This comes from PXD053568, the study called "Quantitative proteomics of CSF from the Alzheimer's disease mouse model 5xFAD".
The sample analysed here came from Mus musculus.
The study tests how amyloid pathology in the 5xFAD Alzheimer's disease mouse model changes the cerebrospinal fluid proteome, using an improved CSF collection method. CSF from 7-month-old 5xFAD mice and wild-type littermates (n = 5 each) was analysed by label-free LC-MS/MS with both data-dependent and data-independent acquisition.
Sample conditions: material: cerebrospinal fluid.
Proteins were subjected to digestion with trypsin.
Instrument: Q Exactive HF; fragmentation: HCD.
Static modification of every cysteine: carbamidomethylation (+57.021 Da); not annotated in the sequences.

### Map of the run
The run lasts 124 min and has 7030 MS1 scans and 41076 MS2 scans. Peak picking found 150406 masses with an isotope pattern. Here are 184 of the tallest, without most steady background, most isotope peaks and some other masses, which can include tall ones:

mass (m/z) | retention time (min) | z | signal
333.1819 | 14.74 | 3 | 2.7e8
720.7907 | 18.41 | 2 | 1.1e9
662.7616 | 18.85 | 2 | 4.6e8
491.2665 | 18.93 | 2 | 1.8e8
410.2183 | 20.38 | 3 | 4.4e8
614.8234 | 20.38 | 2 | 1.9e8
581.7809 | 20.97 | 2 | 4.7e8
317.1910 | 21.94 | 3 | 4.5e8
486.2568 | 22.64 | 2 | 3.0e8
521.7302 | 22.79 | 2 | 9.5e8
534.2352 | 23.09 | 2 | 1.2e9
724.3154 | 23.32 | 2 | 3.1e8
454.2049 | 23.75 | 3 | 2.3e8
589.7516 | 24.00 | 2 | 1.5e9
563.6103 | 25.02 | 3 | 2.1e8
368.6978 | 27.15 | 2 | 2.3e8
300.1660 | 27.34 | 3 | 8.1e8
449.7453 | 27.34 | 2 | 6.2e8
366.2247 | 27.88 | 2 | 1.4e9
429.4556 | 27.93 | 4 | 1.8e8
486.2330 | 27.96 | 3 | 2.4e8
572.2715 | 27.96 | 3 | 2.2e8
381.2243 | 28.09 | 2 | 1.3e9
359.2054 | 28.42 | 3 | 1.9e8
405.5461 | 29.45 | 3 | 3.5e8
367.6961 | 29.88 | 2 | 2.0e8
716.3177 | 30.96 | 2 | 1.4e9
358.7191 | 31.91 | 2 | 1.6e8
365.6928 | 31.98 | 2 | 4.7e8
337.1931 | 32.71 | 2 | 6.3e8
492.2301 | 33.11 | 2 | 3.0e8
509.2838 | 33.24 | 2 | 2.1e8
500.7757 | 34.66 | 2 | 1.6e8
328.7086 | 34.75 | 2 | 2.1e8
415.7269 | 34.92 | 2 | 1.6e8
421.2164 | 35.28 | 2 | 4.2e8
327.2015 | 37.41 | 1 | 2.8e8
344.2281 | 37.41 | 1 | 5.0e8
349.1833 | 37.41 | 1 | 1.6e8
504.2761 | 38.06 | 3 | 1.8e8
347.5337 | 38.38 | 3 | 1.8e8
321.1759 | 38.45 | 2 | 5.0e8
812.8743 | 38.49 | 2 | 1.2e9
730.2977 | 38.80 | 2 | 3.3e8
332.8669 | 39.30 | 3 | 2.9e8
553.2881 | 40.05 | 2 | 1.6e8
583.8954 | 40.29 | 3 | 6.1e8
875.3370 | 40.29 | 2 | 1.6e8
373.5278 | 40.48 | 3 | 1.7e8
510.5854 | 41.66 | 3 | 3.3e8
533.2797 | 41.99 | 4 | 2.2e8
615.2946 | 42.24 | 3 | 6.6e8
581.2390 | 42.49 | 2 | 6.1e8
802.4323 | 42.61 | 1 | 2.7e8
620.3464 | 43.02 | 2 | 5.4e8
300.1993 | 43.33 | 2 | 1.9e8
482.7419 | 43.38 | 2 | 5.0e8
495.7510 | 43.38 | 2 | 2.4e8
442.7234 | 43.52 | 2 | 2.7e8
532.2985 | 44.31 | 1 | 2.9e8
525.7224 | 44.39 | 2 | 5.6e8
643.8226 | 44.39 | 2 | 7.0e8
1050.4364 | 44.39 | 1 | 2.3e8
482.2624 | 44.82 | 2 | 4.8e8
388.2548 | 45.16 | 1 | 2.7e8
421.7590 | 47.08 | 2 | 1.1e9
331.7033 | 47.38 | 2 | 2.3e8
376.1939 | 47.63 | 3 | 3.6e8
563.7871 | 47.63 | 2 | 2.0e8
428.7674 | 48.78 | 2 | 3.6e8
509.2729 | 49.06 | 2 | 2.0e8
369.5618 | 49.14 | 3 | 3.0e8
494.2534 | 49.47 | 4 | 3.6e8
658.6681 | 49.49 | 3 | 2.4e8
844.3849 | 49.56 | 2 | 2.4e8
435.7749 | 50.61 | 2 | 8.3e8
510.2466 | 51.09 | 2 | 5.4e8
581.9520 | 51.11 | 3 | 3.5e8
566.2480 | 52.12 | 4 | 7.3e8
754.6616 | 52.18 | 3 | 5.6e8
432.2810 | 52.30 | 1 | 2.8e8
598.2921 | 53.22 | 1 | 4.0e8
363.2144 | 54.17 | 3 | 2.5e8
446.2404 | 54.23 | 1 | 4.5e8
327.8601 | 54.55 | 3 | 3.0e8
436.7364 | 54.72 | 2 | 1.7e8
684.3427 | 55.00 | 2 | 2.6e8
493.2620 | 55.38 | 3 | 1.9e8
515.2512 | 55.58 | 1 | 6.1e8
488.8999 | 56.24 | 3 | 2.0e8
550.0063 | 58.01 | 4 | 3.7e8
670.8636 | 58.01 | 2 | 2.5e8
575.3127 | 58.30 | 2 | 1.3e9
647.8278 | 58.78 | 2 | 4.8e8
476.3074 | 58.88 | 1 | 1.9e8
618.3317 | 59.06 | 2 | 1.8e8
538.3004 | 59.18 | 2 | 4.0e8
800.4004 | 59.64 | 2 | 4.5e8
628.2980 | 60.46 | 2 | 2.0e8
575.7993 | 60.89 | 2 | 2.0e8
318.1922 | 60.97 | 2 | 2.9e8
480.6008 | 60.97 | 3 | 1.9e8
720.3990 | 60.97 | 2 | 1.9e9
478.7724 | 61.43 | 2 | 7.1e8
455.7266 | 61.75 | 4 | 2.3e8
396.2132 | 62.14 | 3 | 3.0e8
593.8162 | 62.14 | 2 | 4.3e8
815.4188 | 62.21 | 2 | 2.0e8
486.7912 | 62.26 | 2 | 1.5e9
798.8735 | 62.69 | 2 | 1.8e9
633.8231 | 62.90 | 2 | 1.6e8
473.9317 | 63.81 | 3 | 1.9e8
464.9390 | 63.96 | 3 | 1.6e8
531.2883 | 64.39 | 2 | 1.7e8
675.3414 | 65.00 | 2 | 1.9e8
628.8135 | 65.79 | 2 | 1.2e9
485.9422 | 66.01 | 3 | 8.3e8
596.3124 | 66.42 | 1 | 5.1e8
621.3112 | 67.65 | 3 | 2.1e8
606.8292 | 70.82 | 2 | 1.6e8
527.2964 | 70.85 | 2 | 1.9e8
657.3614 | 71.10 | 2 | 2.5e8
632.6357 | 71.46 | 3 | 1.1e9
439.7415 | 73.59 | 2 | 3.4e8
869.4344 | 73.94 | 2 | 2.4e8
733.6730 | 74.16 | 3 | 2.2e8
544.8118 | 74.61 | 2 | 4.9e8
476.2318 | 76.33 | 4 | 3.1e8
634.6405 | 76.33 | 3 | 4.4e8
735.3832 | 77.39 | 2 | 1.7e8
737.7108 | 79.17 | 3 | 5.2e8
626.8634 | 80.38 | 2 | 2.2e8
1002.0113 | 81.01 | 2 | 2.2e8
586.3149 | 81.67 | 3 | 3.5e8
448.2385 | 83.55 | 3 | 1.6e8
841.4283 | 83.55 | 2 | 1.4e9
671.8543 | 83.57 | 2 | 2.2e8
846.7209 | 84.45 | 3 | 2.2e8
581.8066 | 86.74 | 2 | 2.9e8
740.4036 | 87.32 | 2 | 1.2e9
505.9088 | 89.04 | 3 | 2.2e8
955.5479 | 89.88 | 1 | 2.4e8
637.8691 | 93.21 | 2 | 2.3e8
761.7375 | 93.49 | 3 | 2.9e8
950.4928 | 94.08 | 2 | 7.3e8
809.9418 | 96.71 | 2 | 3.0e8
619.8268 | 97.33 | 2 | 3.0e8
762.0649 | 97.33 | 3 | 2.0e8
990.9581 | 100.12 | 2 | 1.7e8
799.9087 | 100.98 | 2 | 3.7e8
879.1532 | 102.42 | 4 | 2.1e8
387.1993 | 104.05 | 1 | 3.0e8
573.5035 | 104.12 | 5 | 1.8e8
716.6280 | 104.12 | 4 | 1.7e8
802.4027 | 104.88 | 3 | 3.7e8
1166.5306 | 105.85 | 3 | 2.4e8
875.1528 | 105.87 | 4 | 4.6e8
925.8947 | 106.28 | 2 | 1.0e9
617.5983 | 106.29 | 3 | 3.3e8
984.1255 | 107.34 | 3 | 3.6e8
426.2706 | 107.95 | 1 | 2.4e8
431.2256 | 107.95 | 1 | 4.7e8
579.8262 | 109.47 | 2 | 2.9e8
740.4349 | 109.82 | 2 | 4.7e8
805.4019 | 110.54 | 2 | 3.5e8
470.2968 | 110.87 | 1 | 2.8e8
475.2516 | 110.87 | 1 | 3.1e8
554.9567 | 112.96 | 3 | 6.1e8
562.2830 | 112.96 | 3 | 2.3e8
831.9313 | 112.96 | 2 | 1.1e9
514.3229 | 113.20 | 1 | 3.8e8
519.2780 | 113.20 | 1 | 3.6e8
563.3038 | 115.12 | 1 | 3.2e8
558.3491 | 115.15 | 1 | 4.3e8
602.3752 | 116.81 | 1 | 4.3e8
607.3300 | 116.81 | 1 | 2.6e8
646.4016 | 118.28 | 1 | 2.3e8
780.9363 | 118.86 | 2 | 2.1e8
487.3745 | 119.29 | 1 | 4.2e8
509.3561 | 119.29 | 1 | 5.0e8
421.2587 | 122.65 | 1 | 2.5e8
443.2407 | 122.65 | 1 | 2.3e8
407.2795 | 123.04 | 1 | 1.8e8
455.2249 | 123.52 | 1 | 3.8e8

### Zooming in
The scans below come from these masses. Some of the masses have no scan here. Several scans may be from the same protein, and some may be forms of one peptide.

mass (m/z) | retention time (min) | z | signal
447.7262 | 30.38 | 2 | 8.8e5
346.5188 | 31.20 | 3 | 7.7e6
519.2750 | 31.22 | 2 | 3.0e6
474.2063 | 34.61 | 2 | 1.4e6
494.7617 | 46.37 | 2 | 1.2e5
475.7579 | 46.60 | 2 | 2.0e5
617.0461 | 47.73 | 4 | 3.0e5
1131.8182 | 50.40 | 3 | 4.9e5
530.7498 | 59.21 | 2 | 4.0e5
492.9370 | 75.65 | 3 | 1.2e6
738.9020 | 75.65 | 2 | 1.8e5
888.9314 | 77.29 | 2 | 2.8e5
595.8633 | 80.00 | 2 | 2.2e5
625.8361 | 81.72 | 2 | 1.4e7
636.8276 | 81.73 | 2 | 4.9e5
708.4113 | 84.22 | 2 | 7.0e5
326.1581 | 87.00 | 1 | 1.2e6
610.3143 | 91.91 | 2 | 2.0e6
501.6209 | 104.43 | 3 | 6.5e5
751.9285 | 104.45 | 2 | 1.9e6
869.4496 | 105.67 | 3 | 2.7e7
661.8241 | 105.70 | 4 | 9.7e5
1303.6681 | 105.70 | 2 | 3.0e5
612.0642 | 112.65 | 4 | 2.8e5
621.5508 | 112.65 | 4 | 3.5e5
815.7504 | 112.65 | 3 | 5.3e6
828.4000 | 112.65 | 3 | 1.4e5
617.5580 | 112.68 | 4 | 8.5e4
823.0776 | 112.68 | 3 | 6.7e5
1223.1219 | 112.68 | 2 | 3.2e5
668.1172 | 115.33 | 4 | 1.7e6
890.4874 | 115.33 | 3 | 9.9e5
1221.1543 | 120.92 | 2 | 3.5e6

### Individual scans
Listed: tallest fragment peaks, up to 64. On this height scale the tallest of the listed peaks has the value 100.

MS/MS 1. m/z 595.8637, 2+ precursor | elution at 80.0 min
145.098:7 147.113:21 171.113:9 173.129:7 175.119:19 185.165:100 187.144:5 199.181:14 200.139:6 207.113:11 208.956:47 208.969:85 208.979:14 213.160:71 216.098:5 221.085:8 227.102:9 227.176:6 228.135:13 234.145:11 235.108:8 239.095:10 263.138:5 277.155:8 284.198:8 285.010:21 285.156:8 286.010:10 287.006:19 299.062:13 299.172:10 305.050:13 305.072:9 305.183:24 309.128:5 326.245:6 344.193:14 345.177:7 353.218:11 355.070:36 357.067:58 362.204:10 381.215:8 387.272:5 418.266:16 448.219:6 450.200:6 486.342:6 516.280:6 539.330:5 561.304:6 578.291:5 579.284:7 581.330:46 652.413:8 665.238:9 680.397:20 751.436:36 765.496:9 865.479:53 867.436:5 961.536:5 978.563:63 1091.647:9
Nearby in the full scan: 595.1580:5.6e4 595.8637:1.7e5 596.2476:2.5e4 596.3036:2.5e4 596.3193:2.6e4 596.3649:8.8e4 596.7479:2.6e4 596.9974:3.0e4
What each peak is: y1 +K at 147.113, y3 +SA at 305.183, y4 +L at 418.266, y5 +Y at 581.330, y6 +V at 680.397, y7 +A at 751.436, y8 +N at 865.479, y9 +L at 978.563, y10 +L at 1091.647, b2 +VL at 213.160, b3 +L at 326.245, y2-H2O at 200.139, y9-NH3 at 961.536, a2 at 185.165, internal AV at 171.113, internal LL-CO at 199.181, internal LL at 227.176, internal LN at 228.135, internal VY at 263.138, internal YL at 277.155, internal NAV at 285.156, internal LNA at 299.172, internal NAVY at 448.219
Proposed peptide: VLLNAVYLSAK
Assignment confidence: 99%

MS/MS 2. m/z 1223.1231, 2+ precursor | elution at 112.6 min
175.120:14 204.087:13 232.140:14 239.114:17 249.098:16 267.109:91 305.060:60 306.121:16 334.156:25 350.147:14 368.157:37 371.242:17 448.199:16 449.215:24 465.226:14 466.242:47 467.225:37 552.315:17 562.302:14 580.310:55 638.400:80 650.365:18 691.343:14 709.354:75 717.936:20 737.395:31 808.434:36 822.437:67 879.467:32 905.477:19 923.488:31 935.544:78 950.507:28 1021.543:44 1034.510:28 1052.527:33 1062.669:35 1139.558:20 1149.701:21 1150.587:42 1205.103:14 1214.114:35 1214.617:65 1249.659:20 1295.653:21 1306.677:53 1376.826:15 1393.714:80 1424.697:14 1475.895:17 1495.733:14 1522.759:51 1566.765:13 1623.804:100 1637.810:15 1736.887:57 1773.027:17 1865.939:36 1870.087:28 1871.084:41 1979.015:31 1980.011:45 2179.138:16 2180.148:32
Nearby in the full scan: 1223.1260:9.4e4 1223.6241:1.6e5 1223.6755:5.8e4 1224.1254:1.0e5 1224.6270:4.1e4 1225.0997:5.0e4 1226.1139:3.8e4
What each peak is: y1 +R at 175.120, y2 +G at 232.140, y4 +SF at 466.242, y6 +AI at 650.365, y7 +S at 737.395, y8 +A at 808.434, y9 +A at 879.467, y10 +A at 950.507, y11 +A at 1021.543, y12 +E at 1150.587, y13 +V at 1249.659, y14 +G at 1306.677, y15 +S at 1393.714, y16 +E at 1522.759, y17 +T at 1623.804, y18 +L at 1736.887, y19 +E at 1865.939, y20 +L at 1979.015, y22 +TV at 2179.138, b2 +HE at 267.109, b3 +T at 368.157, b4 +V at 467.225, b5 +L at 580.310, b6 +E at 709.354, b7 +L at 822.437, b8 +T at 923.488, b9 +E at 1052.527, b10 +S at 1139.558, b12 +GV at 1295.653, b13 +E at 1424.697, b14 +A at 1495.733, b15 +A at 1566.765, b16 +A at 1637.810, b20 at 1980.011, b2-H2O at 249.098, b3-H2O at 350.147, b4-H2O at 449.215, b5-H2O at 562.302, b6-H2O at 691.343, b8-H2O at 905.477, b9-H2O at 1034.510, a2 at 239.114, a5 at 552.315, prec-H2O++ at 1214.114, prec-NH3++ at 1214.617, y22 M+1 at 2180.148
Proposed peptide: HETVLELTESGVEAAAASAISFGR
Assignment confidence: 99%

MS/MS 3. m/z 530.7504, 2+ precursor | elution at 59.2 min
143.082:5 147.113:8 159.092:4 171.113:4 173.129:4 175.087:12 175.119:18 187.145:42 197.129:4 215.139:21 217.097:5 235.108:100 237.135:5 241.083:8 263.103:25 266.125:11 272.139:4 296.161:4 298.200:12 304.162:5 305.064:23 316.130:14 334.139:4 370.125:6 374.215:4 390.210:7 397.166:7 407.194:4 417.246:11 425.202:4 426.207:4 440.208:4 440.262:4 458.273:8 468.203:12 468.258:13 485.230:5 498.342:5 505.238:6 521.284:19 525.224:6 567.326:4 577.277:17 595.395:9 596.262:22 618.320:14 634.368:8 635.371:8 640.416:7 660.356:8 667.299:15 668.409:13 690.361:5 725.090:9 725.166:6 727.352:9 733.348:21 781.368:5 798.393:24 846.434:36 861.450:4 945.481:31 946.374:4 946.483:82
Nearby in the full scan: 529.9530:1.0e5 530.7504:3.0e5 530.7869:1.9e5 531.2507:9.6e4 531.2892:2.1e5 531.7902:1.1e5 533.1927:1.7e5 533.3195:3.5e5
What each peak is: y4 at 468.258, y5 +V at 567.326, y6 +C at 727.352, y7 +A at 798.393, b2 +DF at 263.103, b3 +A at 334.139, y7-NH3 at 781.368, b3-H2O at 316.130, a2 at 235.108, internal CVH at 397.166, internal ACVH at 468.203, internal CVHQ at 525.224
Proposed peptide: DFACVHQAL
Assignment confidence: 70%
Not ruled out: another sequence or form 30%

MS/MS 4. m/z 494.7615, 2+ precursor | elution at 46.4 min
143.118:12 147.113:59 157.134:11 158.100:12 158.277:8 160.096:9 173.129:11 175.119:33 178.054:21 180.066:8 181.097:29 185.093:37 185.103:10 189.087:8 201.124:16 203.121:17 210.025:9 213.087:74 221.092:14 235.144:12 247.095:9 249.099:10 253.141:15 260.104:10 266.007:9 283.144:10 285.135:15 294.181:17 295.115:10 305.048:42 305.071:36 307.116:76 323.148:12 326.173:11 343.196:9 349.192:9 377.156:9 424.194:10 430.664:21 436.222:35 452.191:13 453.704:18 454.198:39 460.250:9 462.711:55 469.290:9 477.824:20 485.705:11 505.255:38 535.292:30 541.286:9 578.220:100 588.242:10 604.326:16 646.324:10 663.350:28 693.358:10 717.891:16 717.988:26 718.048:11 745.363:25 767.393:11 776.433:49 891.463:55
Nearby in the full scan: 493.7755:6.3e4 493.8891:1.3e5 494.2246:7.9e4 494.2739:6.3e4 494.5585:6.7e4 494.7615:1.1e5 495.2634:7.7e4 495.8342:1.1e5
What each peak is: y1 +K at 147.113, y3 +AM at 349.192, y4 +S at 436.222, y5 +V at 535.292, y6 +Q at 663.350, y7 +L at 776.433, y8 +D at 891.463, b2 +PD at 213.087, b3 +L at 326.173, y6-NH3 at 646.324, b7-H2O at 693.358, a2 at 185.093
Proposed peptide: PDLQVSAMK
Assignment confidence: 99%

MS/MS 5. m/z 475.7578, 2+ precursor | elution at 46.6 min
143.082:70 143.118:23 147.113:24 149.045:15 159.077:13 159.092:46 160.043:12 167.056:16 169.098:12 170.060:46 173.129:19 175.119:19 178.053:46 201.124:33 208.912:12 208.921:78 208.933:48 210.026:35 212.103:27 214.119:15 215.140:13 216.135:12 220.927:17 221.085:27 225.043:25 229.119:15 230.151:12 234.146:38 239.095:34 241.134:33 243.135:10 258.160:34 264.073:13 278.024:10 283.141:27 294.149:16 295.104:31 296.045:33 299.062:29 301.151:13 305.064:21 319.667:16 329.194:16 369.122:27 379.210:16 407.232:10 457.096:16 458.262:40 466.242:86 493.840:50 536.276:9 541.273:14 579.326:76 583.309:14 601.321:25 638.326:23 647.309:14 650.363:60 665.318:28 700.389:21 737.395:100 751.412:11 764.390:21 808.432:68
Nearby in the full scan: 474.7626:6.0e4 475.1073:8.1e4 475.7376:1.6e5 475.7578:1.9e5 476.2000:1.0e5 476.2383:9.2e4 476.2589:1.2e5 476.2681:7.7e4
Relative to scan 2, this peptide measures about 1494.73 Da lighter. The peaks in common include that scan's y1, y4, y6, y7 and y8. Shifted by that mass: scan 2's b16 to 143.082 (b2 here).
What each peak is: y1 +R at 175.119, y3 +FG at 379.210, y4 +S at 466.242, y5 +I at 579.326, y6 +A at 650.363, y7 +S at 737.395, y8 +A at 808.432, b2 +AA at 143.082, b3 +A at 214.119, b4 +S at 301.151, b4-H2O at 283.141
Proposed peptide: AAASAISFGR
Assignment confidence: 99%

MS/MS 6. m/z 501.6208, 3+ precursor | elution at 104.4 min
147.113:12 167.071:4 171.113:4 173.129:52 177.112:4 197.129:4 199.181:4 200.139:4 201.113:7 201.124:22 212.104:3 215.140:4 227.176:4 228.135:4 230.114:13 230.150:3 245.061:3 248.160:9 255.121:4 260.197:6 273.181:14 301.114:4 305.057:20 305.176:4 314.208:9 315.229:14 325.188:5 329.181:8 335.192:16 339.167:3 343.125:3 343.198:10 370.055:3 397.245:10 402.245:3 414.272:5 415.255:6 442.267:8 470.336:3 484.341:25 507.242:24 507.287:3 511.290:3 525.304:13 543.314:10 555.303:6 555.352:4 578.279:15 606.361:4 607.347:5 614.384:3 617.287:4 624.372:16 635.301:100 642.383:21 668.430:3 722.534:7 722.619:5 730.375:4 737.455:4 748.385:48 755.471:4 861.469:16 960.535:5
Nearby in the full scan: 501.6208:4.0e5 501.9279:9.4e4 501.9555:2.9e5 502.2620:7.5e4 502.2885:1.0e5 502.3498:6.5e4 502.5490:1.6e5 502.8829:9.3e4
What each peak is: y1 +K at 147.113, y2 +T at 248.160, y3 +S at 335.192, y5 +GD at 507.242, y6 +A at 578.279, y7 +G at 635.301, y8 +L at 748.385, y9 +L at 861.469, y10 +V at 960.535, b2 +SL at 201.124, b3 +L at 314.208, b4 +T at 415.255, b5 +Q at 543.314, b6 +V at 642.383, b7 +L at 755.471, y2-H2O at 230.150, y7-H2O at 617.287, y8-H2O at 730.375, b4-H2O at 397.245, b5-H2O at 525.304, b6-H2O at 624.372, b7-H2O at 737.455, a2 at 173.129, a6 at 614.384, internal LG at 171.113, internal LT-H2O at 197.129, internal LL-CO at 199.181, internal QV-CO at 200.139, internal TQ-H2O at 212.104, internal LT at 215.140, internal LL at 227.176, internal QV at 228.135, internal TQ at 230.114, internal GAGD at 301.114, internal LTQ-H2O at 325.188, internal TQV at 329.181, internal LTQ at 343.198, internal LTQV at 442.267
Proposed peptide: SLLTQVLLGAGDSTK
Assignment confidence: 99%

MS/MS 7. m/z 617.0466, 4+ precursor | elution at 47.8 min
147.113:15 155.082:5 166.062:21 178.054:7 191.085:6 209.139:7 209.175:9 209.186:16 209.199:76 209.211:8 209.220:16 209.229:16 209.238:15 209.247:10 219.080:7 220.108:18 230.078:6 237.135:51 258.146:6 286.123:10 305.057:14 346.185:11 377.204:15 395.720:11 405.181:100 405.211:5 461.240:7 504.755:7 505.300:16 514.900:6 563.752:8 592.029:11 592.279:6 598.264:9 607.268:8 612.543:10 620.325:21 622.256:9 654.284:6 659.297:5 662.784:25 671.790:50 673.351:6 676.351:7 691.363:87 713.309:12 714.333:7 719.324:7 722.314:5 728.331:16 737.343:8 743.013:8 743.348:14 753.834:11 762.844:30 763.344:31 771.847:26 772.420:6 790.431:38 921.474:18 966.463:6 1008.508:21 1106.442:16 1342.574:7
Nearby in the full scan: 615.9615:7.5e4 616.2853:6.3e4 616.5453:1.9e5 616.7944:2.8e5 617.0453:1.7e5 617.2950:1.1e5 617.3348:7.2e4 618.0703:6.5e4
What each peak is: none made
Proposed peptide: no confident match

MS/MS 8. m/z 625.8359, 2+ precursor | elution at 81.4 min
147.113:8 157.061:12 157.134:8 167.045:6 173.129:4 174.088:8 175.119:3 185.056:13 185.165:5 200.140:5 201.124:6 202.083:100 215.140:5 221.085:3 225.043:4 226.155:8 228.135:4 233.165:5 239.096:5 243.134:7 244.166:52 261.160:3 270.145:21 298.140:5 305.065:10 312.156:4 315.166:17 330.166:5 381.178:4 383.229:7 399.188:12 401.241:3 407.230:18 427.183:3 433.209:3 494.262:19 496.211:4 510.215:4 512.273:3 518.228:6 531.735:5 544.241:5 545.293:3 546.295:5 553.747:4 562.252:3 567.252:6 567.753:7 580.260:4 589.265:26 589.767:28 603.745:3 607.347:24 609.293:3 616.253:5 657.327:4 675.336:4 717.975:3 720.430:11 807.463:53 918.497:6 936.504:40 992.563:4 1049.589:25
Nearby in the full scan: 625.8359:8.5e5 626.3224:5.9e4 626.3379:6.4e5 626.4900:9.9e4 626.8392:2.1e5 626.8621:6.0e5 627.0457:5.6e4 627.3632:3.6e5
What each peak is: y1 +K at 147.113, y2 +P at 244.166, y3 +Y at 407.230, y4 +S at 494.262, y5 +L at 607.347, y6 +I at 720.430, y7 +S at 807.463, y8 +E at 936.504, y9 +L at 1049.589, b2 +SN at 202.083, b3 +L at 315.166, y2-H2O at 226.155, y8-H2O at 918.497, b2-NH3 at 185.056, b3-NH3 at 298.140, b4-NH3 at 427.183, a2 at 174.088, internal SI-CO at 173.129, internal NL-CO at 200.140, internal SI at 201.124, internal LE-CO at 215.140, internal NL at 228.135, internal LE at 243.134, internal LES-H2O at 312.156, internal LES at 330.166, internal SILS at 401.241
Proposed peptide: SNLESILSYPK
Assignment confidence: 99%

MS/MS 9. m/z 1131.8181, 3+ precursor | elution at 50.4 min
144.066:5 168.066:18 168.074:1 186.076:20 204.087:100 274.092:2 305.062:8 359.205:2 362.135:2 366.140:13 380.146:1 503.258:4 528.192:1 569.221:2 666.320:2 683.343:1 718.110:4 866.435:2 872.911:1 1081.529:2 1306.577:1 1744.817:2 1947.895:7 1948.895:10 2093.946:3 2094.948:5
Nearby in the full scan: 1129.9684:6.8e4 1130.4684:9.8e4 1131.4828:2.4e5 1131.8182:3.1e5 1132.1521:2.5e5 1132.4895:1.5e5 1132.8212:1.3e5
What each peak is: y3 +SPR at 359.205, y5 +GS at 503.258, y6 +Y at 666.320, y8 +SL at 866.435, y10 +SQ at 1081.529, y13++ +VNA at 683.343, b3 +DTY at 380.146, b3-H2O at 362.135, ox HexNAc fragment at 144.066, ox HexNAc-2H2O at 168.066, ox HexNAc-H2O at 186.076, ox HexNAc at 204.087, ox HexHexNAc at 366.140, ox Hex2HexNAc at 528.192, Y0++ at 872.911, Y0 at 1744.817, Y1 at 1947.895, Y1+Fuc at 2093.946, Y1 M+1 at 1948.895, Y1+Fuc M+1 at 2094.948
Proposed peptide: DTYVN[Glycan:HexNAc5Hex3Fuc1]ASQSLYGSSPR with an M+1 precursor
Assignment confidence: 90%

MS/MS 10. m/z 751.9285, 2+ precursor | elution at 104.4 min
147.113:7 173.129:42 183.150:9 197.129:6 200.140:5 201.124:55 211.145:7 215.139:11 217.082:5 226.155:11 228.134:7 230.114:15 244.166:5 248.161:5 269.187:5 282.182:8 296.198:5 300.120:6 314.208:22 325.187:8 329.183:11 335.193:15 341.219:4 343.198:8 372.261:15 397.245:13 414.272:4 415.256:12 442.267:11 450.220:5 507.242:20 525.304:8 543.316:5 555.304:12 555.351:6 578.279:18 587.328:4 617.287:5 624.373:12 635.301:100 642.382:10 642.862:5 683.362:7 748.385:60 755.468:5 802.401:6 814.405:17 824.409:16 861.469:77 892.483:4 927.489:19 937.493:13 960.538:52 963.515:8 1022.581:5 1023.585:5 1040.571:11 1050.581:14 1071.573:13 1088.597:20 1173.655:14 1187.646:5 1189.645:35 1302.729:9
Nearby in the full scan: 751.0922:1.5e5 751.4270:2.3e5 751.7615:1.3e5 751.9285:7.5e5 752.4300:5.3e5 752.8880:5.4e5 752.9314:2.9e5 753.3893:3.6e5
Same neutral mass as scan 6, in a different charge state and at about the same time. The peaks in common include scan 6's y2, y3, y5, y6, y7, y8, y9 and y10.
What each peak is: y1 +K at 147.113, y2 +T at 248.161, y3 +S at 335.193, y4 +D at 450.220, y5 +G at 507.242, y6 +A at 578.279, y7 +G at 635.301, y8 +L at 748.385, y9 +L at 861.469, y10 +V at 960.538, y11 +Q at 1088.597, y12 +T at 1189.645, y13 +L at 1302.729, b2 +SL at 201.124, b3 +L at 314.208, b4 +T at 415.256, b5 +Q at 543.316, b6 +V at 642.382, b7 +L at 755.468, y7-H2O at 617.287, y11-NH3 at 1071.573, y13-H2O++ at 642.862, b3-H2O at 296.198, b4-H2O at 397.245, b5-H2O at 525.304, b6-H2O at 624.373, a2 at 173.129, internal LT-H2O at 197.129, internal QV-CO at 200.140, internal LT at 215.139, internal QV at 228.134, internal TQ at 230.114, internal LTQ-H2O at 325.187, internal TQV at 329.183, internal QVL at 341.219, internal LTQ at 343.198, internal LTQV at 442.267
Proposed peptide: SLLTQVLLGAGDSTK
Assignment confidence: 99%

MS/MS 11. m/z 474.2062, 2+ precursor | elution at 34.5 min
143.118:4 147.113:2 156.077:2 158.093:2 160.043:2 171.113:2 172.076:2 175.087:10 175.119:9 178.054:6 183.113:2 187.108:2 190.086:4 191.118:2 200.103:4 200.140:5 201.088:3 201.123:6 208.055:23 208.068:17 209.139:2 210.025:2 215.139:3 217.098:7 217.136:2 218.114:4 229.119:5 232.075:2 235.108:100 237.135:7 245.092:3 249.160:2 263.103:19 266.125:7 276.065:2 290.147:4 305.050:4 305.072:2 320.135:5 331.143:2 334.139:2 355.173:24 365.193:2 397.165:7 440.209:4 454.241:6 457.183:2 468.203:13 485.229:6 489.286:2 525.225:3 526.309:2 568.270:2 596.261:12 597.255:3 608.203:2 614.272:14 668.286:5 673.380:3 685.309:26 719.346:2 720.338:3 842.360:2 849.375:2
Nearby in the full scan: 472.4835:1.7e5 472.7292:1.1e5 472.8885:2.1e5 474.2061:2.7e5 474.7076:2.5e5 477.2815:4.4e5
What each peak is: y2 +QA at 218.114, y3 +H at 355.173, y4 +V at 454.241, y5 +C at 614.272, y6 +A at 685.309, b2 +DF at 263.103, b3 +A at 334.139, y2-H2O at 200.103, y2-NH3 at 201.088, y6-NH3 at 668.286, b2-H2O at 245.092, a2 at 235.108, internal VH-CO at 209.139, internal AC at 232.075, internal VH at 237.135, internal HQ at 266.125, internal ACV at 331.143, internal VHQ at 365.193, internal CVH at 397.165, internal ACVH at 468.203, internal CVHQ at 525.225
Proposed peptide: DFACVHQA
Assignment confidence: 99%

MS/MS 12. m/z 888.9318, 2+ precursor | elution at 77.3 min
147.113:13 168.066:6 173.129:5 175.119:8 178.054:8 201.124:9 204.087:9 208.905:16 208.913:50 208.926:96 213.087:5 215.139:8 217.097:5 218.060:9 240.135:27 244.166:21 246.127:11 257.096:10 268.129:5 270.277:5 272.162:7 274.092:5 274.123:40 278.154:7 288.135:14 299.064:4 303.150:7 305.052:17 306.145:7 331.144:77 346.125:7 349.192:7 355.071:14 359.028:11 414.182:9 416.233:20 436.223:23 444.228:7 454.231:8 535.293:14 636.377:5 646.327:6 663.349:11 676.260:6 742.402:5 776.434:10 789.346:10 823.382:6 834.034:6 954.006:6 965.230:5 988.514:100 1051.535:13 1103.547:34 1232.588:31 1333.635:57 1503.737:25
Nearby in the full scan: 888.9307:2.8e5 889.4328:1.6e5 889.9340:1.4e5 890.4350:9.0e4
Against scan 4, the neutral mass is about 788.34 Da heavier. Recurring here: that scan's y1, y3, y4, y5, y6 and y7.
What each peak is: y1 +K at 147.113, y2 +M at 278.154, y3 +A at 349.192, y4 +S at 436.223, y5 +V at 535.293, y6 +Q at 663.349, y7 +L at 776.434, y9 +PD at 988.514, y10 +D at 1103.547, y11 +E at 1232.588, y12 +T at 1333.635, y14 +GL at 1503.737, b2 +LC at 274.123, b3 +G at 331.144, b4 +L at 444.228, b7 +TED at 789.346, y6-NH3 at 646.327, y15-H2O++ at 823.382, a2 at 246.127, a3 at 303.150, a4 at 416.233, internal DP at 213.087, internal LT at 215.139, internal CG at 218.060, internal GLT at 272.162, internal TED at 346.125, internal PDLQ at 454.231
Proposed peptide: LCGLTEDPDLQVSAMK
Assignment confidence: 99%

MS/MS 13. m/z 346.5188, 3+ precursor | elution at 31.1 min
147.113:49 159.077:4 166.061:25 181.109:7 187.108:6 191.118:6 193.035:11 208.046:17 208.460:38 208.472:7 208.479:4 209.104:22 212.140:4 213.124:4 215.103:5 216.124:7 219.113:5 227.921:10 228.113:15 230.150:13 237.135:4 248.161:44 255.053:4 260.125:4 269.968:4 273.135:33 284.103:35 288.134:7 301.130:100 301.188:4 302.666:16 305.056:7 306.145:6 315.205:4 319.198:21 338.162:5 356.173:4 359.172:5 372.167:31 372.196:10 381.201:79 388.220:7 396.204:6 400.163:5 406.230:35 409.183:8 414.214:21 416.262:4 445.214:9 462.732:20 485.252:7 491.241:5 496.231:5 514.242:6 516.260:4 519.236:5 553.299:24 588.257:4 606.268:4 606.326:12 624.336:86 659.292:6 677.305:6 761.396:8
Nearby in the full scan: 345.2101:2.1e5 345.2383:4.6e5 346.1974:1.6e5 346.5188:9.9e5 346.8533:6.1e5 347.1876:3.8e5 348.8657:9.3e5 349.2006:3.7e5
What each peak is: y1 +K at 147.113, y2 +T at 248.161, y3 +A at 319.198, y4 +S at 406.230, y5 +F at 553.299, y6 +A at 624.336, y7 +H at 761.396, y7++ at 381.201, y8++ +Y at 462.732, b3 +LYH at 414.214, b4 +A at 485.252, y2-H2O at 230.150, y3-H2O at 301.188, y4-H2O at 388.220, y6-H2O at 606.326, y7-H2O++ at 372.196, b3-H2O at 396.204, internal SA at 159.077, internal HA-CO at 181.109, internal AF-CO at 191.118, internal HA at 209.104, internal AF at 219.113, internal SAT at 260.125, internal YH-CO at 273.135, internal AFS-H2O at 288.134, internal YH at 301.130, internal AFS at 306.145, internal HAF at 356.173, internal YHA at 372.167, internal YHAF at 519.236
Proposed peptide: LYHAFSATK
Assignment confidence: 99%

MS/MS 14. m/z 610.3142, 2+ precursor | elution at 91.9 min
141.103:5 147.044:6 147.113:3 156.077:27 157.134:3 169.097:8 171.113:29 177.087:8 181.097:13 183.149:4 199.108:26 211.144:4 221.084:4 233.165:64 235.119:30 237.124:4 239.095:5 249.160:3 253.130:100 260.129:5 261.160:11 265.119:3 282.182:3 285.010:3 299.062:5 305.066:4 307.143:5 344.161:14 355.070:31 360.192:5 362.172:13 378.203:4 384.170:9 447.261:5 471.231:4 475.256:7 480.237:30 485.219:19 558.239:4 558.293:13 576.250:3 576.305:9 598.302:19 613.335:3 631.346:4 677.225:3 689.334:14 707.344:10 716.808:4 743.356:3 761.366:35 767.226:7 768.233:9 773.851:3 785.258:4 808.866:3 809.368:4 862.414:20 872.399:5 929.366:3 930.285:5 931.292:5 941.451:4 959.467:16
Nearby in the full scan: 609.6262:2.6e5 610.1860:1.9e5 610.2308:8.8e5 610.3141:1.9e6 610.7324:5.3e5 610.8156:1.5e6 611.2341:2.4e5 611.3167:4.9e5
What each peak is: y1 +H at 156.077, y2 +P at 253.130, y3 +M at 384.170, y4 +T at 485.219, y5 +L at 598.302, y6 +Y at 761.366, y7 +T at 862.414, y8 +P at 959.467, y8++ at 480.237, b2 +FL at 261.160, y2-H2O at 235.119, y6-H2O at 743.356, y8-H2O at 941.451, y8-H2O++ at 471.231, a2 at 233.165, internal PT-CO at 171.113, internal PT-H2O at 181.097, internal LP-CO at 183.149, internal PT at 199.108, internal LP at 211.144, internal TY-CO at 237.124, internal TY at 265.119, internal PTY-H2O at 344.161, internal TYL-H2O at 360.192, internal PTY at 362.172, internal TYL at 378.203, internal LPTY at 475.256, internal PTYLT at 576.305, internal PTYLTM at 707.344
Proposed peptide: FLPTYLTMPH
Assignment confidence: 99%

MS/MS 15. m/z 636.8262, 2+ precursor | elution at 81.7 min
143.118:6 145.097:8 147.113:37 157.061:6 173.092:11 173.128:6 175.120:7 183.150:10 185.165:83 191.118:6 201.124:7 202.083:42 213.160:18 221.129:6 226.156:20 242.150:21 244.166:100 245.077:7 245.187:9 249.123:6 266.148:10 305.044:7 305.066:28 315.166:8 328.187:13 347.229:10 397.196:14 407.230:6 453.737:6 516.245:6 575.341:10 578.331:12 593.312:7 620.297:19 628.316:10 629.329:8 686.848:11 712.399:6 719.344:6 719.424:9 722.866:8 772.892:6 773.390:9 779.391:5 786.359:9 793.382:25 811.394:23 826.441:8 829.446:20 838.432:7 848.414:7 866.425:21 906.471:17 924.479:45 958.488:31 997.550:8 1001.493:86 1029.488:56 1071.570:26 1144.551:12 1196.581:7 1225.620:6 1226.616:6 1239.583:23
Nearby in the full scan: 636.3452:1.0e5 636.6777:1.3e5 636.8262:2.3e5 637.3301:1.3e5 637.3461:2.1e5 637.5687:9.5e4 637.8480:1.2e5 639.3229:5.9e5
What each peak is: none made
Proposed peptide: unassigned

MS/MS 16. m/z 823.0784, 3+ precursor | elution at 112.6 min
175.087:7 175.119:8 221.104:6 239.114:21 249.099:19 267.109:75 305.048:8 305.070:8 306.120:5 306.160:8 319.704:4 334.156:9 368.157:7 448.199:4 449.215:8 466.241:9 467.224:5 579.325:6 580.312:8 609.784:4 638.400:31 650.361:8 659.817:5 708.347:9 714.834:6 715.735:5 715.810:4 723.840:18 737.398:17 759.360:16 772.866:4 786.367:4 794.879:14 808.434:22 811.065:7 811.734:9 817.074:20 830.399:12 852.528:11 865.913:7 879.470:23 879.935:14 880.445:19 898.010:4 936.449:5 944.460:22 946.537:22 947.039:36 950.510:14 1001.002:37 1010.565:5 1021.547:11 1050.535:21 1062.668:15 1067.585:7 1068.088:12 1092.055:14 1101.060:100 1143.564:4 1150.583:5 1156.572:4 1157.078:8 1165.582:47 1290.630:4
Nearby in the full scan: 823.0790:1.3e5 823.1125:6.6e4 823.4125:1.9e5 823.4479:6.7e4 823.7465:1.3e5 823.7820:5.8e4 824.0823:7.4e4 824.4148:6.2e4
Against scan 2, this peptide measures about 21.98 Da heavier. The peaks in common include scan 2's y4, y6, y7, y8, y9, y10, y11 and y12.
What each peak is: y1 +R at 175.119, y4 +SFG at 466.241, y5 +I at 579.325, y6 +A at 650.361, y7 +S at 737.398, y8 +A at 808.434, y9 +A at 879.470, y10 +A at 950.510, y11 +A at 1021.547, y12 +E at 1150.583, y16++ at 772.866, y18++ +LT at 879.935, y19++ +E at 944.460, y20++ +L at 1001.002, y21++ +V at 1050.535, y22++ +T at 1101.060, y23++ +E at 1165.582, b2 +HE at 267.109, b3 +T at 368.157, b4 +V at 467.224, b5 +L at 580.312, b11++ at 609.784, b13++ +VE at 723.840, b14++ +A at 759.360, b15++ +A at 794.879, b16++ +A at 830.399, b17++ +A at 865.913, y22-H2O++ at 1092.055, y23-H2O++ at 1156.572, y23-NH3++ at 1157.078, b2-H2O at 249.099, b4-H2O at 449.215, b13-H2O++ at 714.834, a2 at 239.114, prec-H2O+++ at 817.074
Proposed peptide: HETVLELTESGVEAAAASAISFGR and a sodium ion in place of a proton (+21.982 Da), position not fixed by the fragments
Assignment confidence: 90%

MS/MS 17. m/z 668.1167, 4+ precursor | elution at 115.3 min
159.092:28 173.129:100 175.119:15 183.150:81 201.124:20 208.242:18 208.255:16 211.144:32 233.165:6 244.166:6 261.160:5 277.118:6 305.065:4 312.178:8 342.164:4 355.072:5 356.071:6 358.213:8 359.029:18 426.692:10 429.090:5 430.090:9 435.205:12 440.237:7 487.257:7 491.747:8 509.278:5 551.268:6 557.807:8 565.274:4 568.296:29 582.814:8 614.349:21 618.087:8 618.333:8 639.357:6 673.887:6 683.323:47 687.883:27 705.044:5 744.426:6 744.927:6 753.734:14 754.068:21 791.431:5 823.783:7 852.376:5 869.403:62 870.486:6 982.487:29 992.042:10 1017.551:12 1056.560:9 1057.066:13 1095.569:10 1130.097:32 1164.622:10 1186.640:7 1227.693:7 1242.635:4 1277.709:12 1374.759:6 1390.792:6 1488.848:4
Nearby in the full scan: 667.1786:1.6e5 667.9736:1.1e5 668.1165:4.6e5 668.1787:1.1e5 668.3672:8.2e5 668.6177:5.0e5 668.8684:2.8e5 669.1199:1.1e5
What each peak is: y1 +R at 175.119, y2 +H at 312.178, y3 +Q at 440.237, y4 +Q at 568.296, y5 +D at 683.323, y5++ at 342.164, y6 +W at 869.403, y6++ at 435.205, y7 +L at 982.487, y7++ at 491.747, y8 +L at 1095.569, y9 +F at 1242.635, y15++ at 992.042, y16++ +E at 1056.560, y17++ +F at 1130.097, y17+++ at 753.734, y18++ +I at 1186.640, y18+++ at 791.431, y19+++ +P at 823.783, y19++++ at 618.087, b2 +SL at 201.124, y4-NH3 at 551.268, y6-NH3 at 852.376, y6-NH3++ at 426.692, a2 at 173.129, internal LP-CO at 183.150, internal LP at 211.144, internal IF-CO at 233.165, internal IF at 261.160, internal FE at 277.118, internal PIF at 358.213, internal PIFE at 487.257, immonium W at 159.092, y19++++ M+1 at 618.333, y17+++ M+1 at 754.068, y16++ M+1 at 1057.066
Proposed peptide: SLPIFEVQRPFLFLLWDQQHR
Assignment confidence: 99%

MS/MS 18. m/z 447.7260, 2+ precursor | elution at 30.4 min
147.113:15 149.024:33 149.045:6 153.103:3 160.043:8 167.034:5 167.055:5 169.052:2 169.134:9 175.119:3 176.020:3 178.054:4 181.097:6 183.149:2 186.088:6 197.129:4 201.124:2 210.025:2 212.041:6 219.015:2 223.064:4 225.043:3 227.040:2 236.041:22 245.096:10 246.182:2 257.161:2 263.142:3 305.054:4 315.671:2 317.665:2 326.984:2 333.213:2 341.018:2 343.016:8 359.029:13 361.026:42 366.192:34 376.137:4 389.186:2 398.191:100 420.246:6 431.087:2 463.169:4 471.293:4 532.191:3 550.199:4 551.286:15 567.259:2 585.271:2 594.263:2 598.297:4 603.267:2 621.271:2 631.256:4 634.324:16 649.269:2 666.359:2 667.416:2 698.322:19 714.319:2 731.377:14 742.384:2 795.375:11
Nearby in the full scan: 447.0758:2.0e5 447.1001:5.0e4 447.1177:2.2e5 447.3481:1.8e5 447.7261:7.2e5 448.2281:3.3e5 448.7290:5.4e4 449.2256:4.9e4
What each peak is: y1 +K at 147.113, y2 +V at 246.182, y3 +S at 333.213, y4 +S at 420.246, y5 +M at 551.286, y6 +M[Oxidation] at 698.322, y7 +P at 795.375, y7++ at 398.191, b2 +VP at 197.129, b6 at 649.269, y6-CH4SO at 634.324, y7-CH4SO at 731.377, y7-CH4SO++ at 366.192, y7-H2O++ at 389.186, b6-CH4SO at 585.271, b6-H2O at 631.256, a2 at 169.134, a6 at 621.271, internal PM[Oxidation]M at 376.137, internal PM[Oxidation]MS at 463.169, internal PM[Oxidation]MSS at 550.199
Proposed peptide: VPM[Oxidation]MSSVK
Assignment confidence: 98%

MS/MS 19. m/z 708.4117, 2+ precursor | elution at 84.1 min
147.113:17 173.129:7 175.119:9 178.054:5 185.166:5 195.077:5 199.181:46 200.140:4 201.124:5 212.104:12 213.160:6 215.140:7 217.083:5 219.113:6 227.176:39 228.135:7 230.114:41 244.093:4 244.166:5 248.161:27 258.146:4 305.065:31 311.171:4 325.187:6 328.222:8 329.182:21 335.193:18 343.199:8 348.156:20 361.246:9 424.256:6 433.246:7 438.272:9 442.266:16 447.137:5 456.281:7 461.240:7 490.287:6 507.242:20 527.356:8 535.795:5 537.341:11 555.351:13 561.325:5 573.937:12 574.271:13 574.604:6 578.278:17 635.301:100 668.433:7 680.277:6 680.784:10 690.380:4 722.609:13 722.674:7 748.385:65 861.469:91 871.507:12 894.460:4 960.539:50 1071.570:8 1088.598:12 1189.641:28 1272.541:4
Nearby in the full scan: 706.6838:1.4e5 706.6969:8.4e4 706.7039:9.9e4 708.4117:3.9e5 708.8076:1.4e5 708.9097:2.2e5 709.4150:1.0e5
Relative to scan 6, the neutral mass is about 87.03 Da lighter. Recurring here: that scan's y2, y3, y5, y6, y7, y8, y9 and y10. Moved by the same mass: that scan's b3 to 227.176 (b2 here), b4 to 328.222 (b3 here), b5 to 456.281 (b4 here), b6 to 555.351 (b5 here), b7 to 668.433 (b6 here).
What each peak is: y1 +K at 147.113, y2 +T at 248.161, y3 +S at 335.193, y5 +GD at 507.242, y6 +A at 578.278, y7 +G at 635.301, y8 +L at 748.385, y9 +L at 861.469, y10 +V at 960.539, y11 +Q at 1088.598, y12 +T at 1189.641, b2 +LL at 227.176, b3 +T at 328.222, b4 +Q at 456.281, b5 +V at 555.351, b6 +L at 668.433, y11-NH3 at 1071.570, y11-H2O++ at 535.795, b4-H2O at 438.272, b5-H2O at 537.341, a2 at 199.181, a5 at 527.356, internal VL-CO at 185.166, internal QV-CO at 200.140, internal TQ-H2O at 212.104, internal VL at 213.160, internal LT at 215.140, internal QV at 228.135, internal TQ at 230.114, internal AGD at 244.093, internal TQV-H2O at 311.171, internal LTQ-H2O at 325.187, internal TQV at 329.182, internal LTQ at 343.199, internal LTQV at 442.266
Proposed peptide: LLTQVLLGAGDSTK
Assignment confidence: 99%

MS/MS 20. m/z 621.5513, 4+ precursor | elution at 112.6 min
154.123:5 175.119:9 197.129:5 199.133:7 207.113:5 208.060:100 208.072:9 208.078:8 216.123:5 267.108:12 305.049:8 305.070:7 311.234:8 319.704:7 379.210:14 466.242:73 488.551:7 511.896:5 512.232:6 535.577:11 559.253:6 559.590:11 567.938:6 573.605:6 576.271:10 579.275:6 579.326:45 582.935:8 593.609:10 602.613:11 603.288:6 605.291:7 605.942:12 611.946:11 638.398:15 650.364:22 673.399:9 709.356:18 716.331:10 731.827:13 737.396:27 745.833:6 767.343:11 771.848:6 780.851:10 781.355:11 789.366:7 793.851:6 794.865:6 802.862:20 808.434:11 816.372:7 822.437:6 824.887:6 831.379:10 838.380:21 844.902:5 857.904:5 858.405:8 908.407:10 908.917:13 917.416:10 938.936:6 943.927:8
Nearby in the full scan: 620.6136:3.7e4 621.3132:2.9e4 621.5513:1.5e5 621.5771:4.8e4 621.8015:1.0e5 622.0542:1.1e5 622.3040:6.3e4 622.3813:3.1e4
Against scan 2, this peptide measures about 37.94 Da heavier. The peaks in common include that scan's b2, b6, b7, y1, y4, y6, y7 and y8.
What each peak is: y1 +R at 175.119, y3 +FG at 379.210, y4 +S at 466.242, y5 +I at 579.326, y6 +A at 650.364, y7 +S at 737.396, y8 +A at 808.434, y15++ at 716.331, y16++ +E at 780.851, y17++ +T at 831.379, b2 +HE at 267.108, b6 at 709.356, b7 +L at 822.437, b13++ at 731.827, b14++ +A at 767.343, b15++ +A at 802.862, b16++ +A at 838.380, b18++ +AS at 917.416, y16-H2O++ at 771.848, b15-H2O++ at 793.851, b18-H2O++ at 908.407, b19-H2O++ at 943.927, y16++ M+1 at 781.355, b18-H2O++ M+1 at 908.917
Proposed peptide: HETVLELTESGVEAAAASAISFGR with a calcium ion in place of two protons (+37.947 Da) (unlocalised)
Assignment confidence: 90%

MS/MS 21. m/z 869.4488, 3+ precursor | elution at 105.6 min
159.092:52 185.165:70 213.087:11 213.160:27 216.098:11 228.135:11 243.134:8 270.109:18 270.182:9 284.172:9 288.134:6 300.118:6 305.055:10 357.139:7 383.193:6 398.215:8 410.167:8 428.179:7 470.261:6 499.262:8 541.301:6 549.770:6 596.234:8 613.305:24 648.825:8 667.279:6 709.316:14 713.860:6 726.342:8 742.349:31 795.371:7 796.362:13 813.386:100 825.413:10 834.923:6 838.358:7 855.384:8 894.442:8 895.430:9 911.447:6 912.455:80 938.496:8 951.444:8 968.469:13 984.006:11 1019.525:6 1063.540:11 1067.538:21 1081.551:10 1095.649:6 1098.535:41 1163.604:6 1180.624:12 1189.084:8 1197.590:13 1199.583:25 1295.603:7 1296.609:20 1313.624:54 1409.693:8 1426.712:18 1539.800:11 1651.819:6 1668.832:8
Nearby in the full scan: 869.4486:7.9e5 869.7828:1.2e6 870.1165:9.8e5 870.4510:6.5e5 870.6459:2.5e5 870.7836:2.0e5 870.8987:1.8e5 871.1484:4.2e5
What each peak is: y2 +HK at 284.172, y3 +N at 398.215, y4 +T at 499.262, y5 +N at 613.305, y6 +E at 742.349, y7 +A at 813.386, y8 +V at 912.455, y9 +W at 1098.535, y9++ at 549.770, y10 +T at 1199.583, y11 +N at 1313.624, y12 +I at 1426.712, y12++ at 713.860, y13 +L at 1539.800, y14 +E at 1668.832, y14++ at 834.923, y17++ +ANL at 984.006, y18++ +A at 1019.525, y22++ at 1197.590, b2 +VL at 213.160, b3 +G at 270.182, b9 at 825.413, b10 +L at 938.496, b11 +E at 1067.538, b12 +L at 1180.624, y7-H2O at 795.371, y7-NH3 at 796.362, y8-H2O at 894.442, y8-NH3 at 895.430, y11-NH3 at 1296.609, y12-NH3 at 1409.693, y14-NH3 at 1651.819, y22-NH3++ at 1189.084, b12-NH3 at 1163.604, a2 at 185.165, internal PD at 213.087, internal NT at 216.098, internal NL at 228.135, internal LE at 243.134, internal GPD at 270.109, internal TW at 288.134, internal PDS at 300.118, internal GPDS at 357.139, internal LGPD at 383.193, internal NLEL at 470.261, immonium W at 159.092
Proposed peptide: VLGPDSAANLELINTWVAENTNHK
Assignment confidence: 99%

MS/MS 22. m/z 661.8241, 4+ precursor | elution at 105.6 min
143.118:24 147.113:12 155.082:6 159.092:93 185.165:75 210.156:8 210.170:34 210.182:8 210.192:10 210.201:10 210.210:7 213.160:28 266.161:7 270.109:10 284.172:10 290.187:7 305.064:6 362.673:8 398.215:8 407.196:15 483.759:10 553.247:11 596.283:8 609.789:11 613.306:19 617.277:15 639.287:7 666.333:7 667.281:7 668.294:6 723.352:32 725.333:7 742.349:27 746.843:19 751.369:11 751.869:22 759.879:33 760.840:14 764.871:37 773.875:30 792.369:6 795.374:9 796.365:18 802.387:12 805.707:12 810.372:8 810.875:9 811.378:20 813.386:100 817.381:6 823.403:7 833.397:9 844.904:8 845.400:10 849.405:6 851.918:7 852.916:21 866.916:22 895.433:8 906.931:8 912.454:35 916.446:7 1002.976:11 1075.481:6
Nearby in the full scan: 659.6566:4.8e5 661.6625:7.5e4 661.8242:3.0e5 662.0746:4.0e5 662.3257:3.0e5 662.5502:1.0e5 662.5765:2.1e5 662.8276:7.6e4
What each peak is: y1 +K at 147.113, y2 +H at 284.172, y3 +N at 398.215, y5 +NT at 613.306, y6 +E at 742.349, y7 +A at 813.386, y7++ at 407.196, y8 +V at 912.454, y17++ at 1002.976, y21+++ at 792.369, y22+++ +G at 811.378, b2 +VL at 213.160, y2-H2O at 266.161, y5-NH3 at 596.283, y6-H2O++ at 362.673, y7-H2O at 795.374, y7-NH3 at 796.365, y8-NH3 at 895.433, a2 at 185.165, internal GP at 155.082, internal GPD at 270.109, immonium W at 159.092
Proposed peptide: VLGPDSAANLELINTWVAENTNHK with a calcium ion in place of two protons (+37.947 Da); the site is not settled
Assignment confidence: 40%
Not ruled out: another sequence or form 60%

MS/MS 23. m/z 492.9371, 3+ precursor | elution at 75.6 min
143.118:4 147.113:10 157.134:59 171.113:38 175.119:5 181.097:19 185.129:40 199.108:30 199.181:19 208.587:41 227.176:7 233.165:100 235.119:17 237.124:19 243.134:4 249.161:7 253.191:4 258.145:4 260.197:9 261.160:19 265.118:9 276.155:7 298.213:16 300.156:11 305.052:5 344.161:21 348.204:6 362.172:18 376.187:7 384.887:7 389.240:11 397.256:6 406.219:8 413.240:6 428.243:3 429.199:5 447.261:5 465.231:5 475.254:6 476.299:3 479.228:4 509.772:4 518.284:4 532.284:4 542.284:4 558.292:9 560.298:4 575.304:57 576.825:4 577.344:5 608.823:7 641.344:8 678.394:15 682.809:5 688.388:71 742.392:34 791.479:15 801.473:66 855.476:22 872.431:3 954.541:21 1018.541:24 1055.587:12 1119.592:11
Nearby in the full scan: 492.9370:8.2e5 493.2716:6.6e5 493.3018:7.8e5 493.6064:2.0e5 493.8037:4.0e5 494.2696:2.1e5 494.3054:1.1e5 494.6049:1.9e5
Against scan 14, the neutral mass is about 257.18 Da heavier. Recurring here: scan 14's b2. Shifted by that mass: scan 14's y3 to 641.344 (y5 here), y4 to 742.392 (y6 here), y5 to 855.476 (y7 here), y6 to 1018.541 (y8 here), y7 to 1119.592 (y9 here).
What each peak is: y1 +K at 147.113, y2 +I at 260.197, y3 +H at 397.256, y5 +M[Oxidation]P at 641.344, y6 +T at 742.392, y7 +L at 855.476, y7++ at 428.243, y8 +Y at 1018.541, y8++ at 509.772, y9 +T at 1119.592, y9++ at 560.298, y10++ +P at 608.823, y10+++ at 406.219, b2 +FL at 261.160, y4-H2O at 476.299, y5-CH4SO at 577.344, y6-CH4SO at 678.394, y7-CH4SO at 791.479, y8-CH4SO at 954.541, y9-CH4SO at 1055.587, y10-CH4SO++ at 576.825, a2 at 233.165, internal PTY-H2O at 344.161, internal PHI at 348.204, internal PTY at 362.172, internal LPTY at 475.254
Proposed peptide: FLPTYLTM[Oxidation]PHIK
Assignment confidence: 99%

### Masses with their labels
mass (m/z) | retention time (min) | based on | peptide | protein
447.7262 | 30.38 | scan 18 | VPM[Oxidation]MSSVK | Serping1
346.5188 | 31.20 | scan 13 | LYHAFSATK | Serping1
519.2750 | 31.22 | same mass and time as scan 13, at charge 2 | LYHAFSATK | Serping1
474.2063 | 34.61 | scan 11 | DFACVHQA | Serping1
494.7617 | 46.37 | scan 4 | PDLQVSAMK | Serping1
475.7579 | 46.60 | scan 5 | AAASAISFGR | Serping1
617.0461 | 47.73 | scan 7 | unassigned | -
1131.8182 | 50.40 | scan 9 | DTYVN[Glycan:HexNAc5Hex3Fuc1]ASQSLYGSSPR with an M+1 precursor | Serping1
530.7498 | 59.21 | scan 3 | DFACVHQAL (uncertain) | Serping1, if the peptide is right
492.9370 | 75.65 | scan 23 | FLPTYLTM[Oxidation]PHIK | Serping1
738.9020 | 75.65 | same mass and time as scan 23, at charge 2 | FLPTYLTM[Oxidation]PHIK | Serping1
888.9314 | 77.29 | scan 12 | LCGLTEDPDLQVSAMK | Serping1
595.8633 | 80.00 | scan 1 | VLLNAVYLSAK | Serping1
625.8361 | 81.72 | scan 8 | SNLESILSYPK | Serping1
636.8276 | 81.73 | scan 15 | unassigned | -
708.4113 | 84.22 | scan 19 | LLTQVLLGAGDSTK | Serping1
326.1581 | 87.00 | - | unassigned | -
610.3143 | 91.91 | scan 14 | FLPTYLTMPH | Serping1
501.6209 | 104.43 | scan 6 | SLLTQVLLGAGDSTK | Serping1
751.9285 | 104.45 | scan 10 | SLLTQVLLGAGDSTK | Serping1
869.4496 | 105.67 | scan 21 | VLGPDSAANLELINTWVAENTNHK | Serping1
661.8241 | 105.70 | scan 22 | VLGPDSAANLELINTWVAENTNHK, carrying a calcium ion in place of two protons (+37.947 Da) at an undetermined site (only a guess) | Serping1, if the peptide is right
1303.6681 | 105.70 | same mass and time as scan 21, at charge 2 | VLGPDSAANLELINTWVAENTNHK | Serping1
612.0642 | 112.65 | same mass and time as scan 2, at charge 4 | HETVLELTESGVEAAAASAISFGR | Serping1
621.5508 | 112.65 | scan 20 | HETVLELTESGVEAAAASAISFGR + a calcium ion in place of two protons (+37.947 Da) (site open) | Serping1
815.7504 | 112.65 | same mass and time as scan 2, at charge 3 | HETVLELTESGVEAAAASAISFGR | Serping1
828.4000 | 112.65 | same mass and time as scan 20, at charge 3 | HETVLELTESGVEAAAASAISFGR with a calcium ion in place of two protons (+37.947 Da) (unlocalised) | Serping1
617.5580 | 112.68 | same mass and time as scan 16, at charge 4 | HETVLELTESGVEAAAASAISFGR with a sodium ion in place of a proton (+21.982 Da); the site is not settled | Serping1
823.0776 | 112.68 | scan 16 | HETVLELTESGVEAAAASAISFGR and a sodium ion in place of a proton (+21.982 Da), position not fixed by the fragments | Serping1
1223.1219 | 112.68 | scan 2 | HETVLELTESGVEAAAASAISFGR | Serping1
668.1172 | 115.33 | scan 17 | SLPIFEVQRPFLFLLWDQQHR | Serping1
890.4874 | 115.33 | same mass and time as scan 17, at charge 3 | SLPIFEVQRPFLFLLWDQQHR | Serping1
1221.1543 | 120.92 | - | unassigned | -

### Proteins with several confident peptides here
- Scans 1, 2, 4, 5, 6, 8, 9, 10, 11, 12, 13, 14, 16, 17, 18, 19, 20, 21 and 23: 16 peptides of Plasma protease C1 inhibitor (Serping1, P97290). These scans cover residues 158-166, 181-214, 239-278, 293-303, 326-333, 395-406 and 431-491 of its 504 residues. Scans 3 and 22 may belong here too.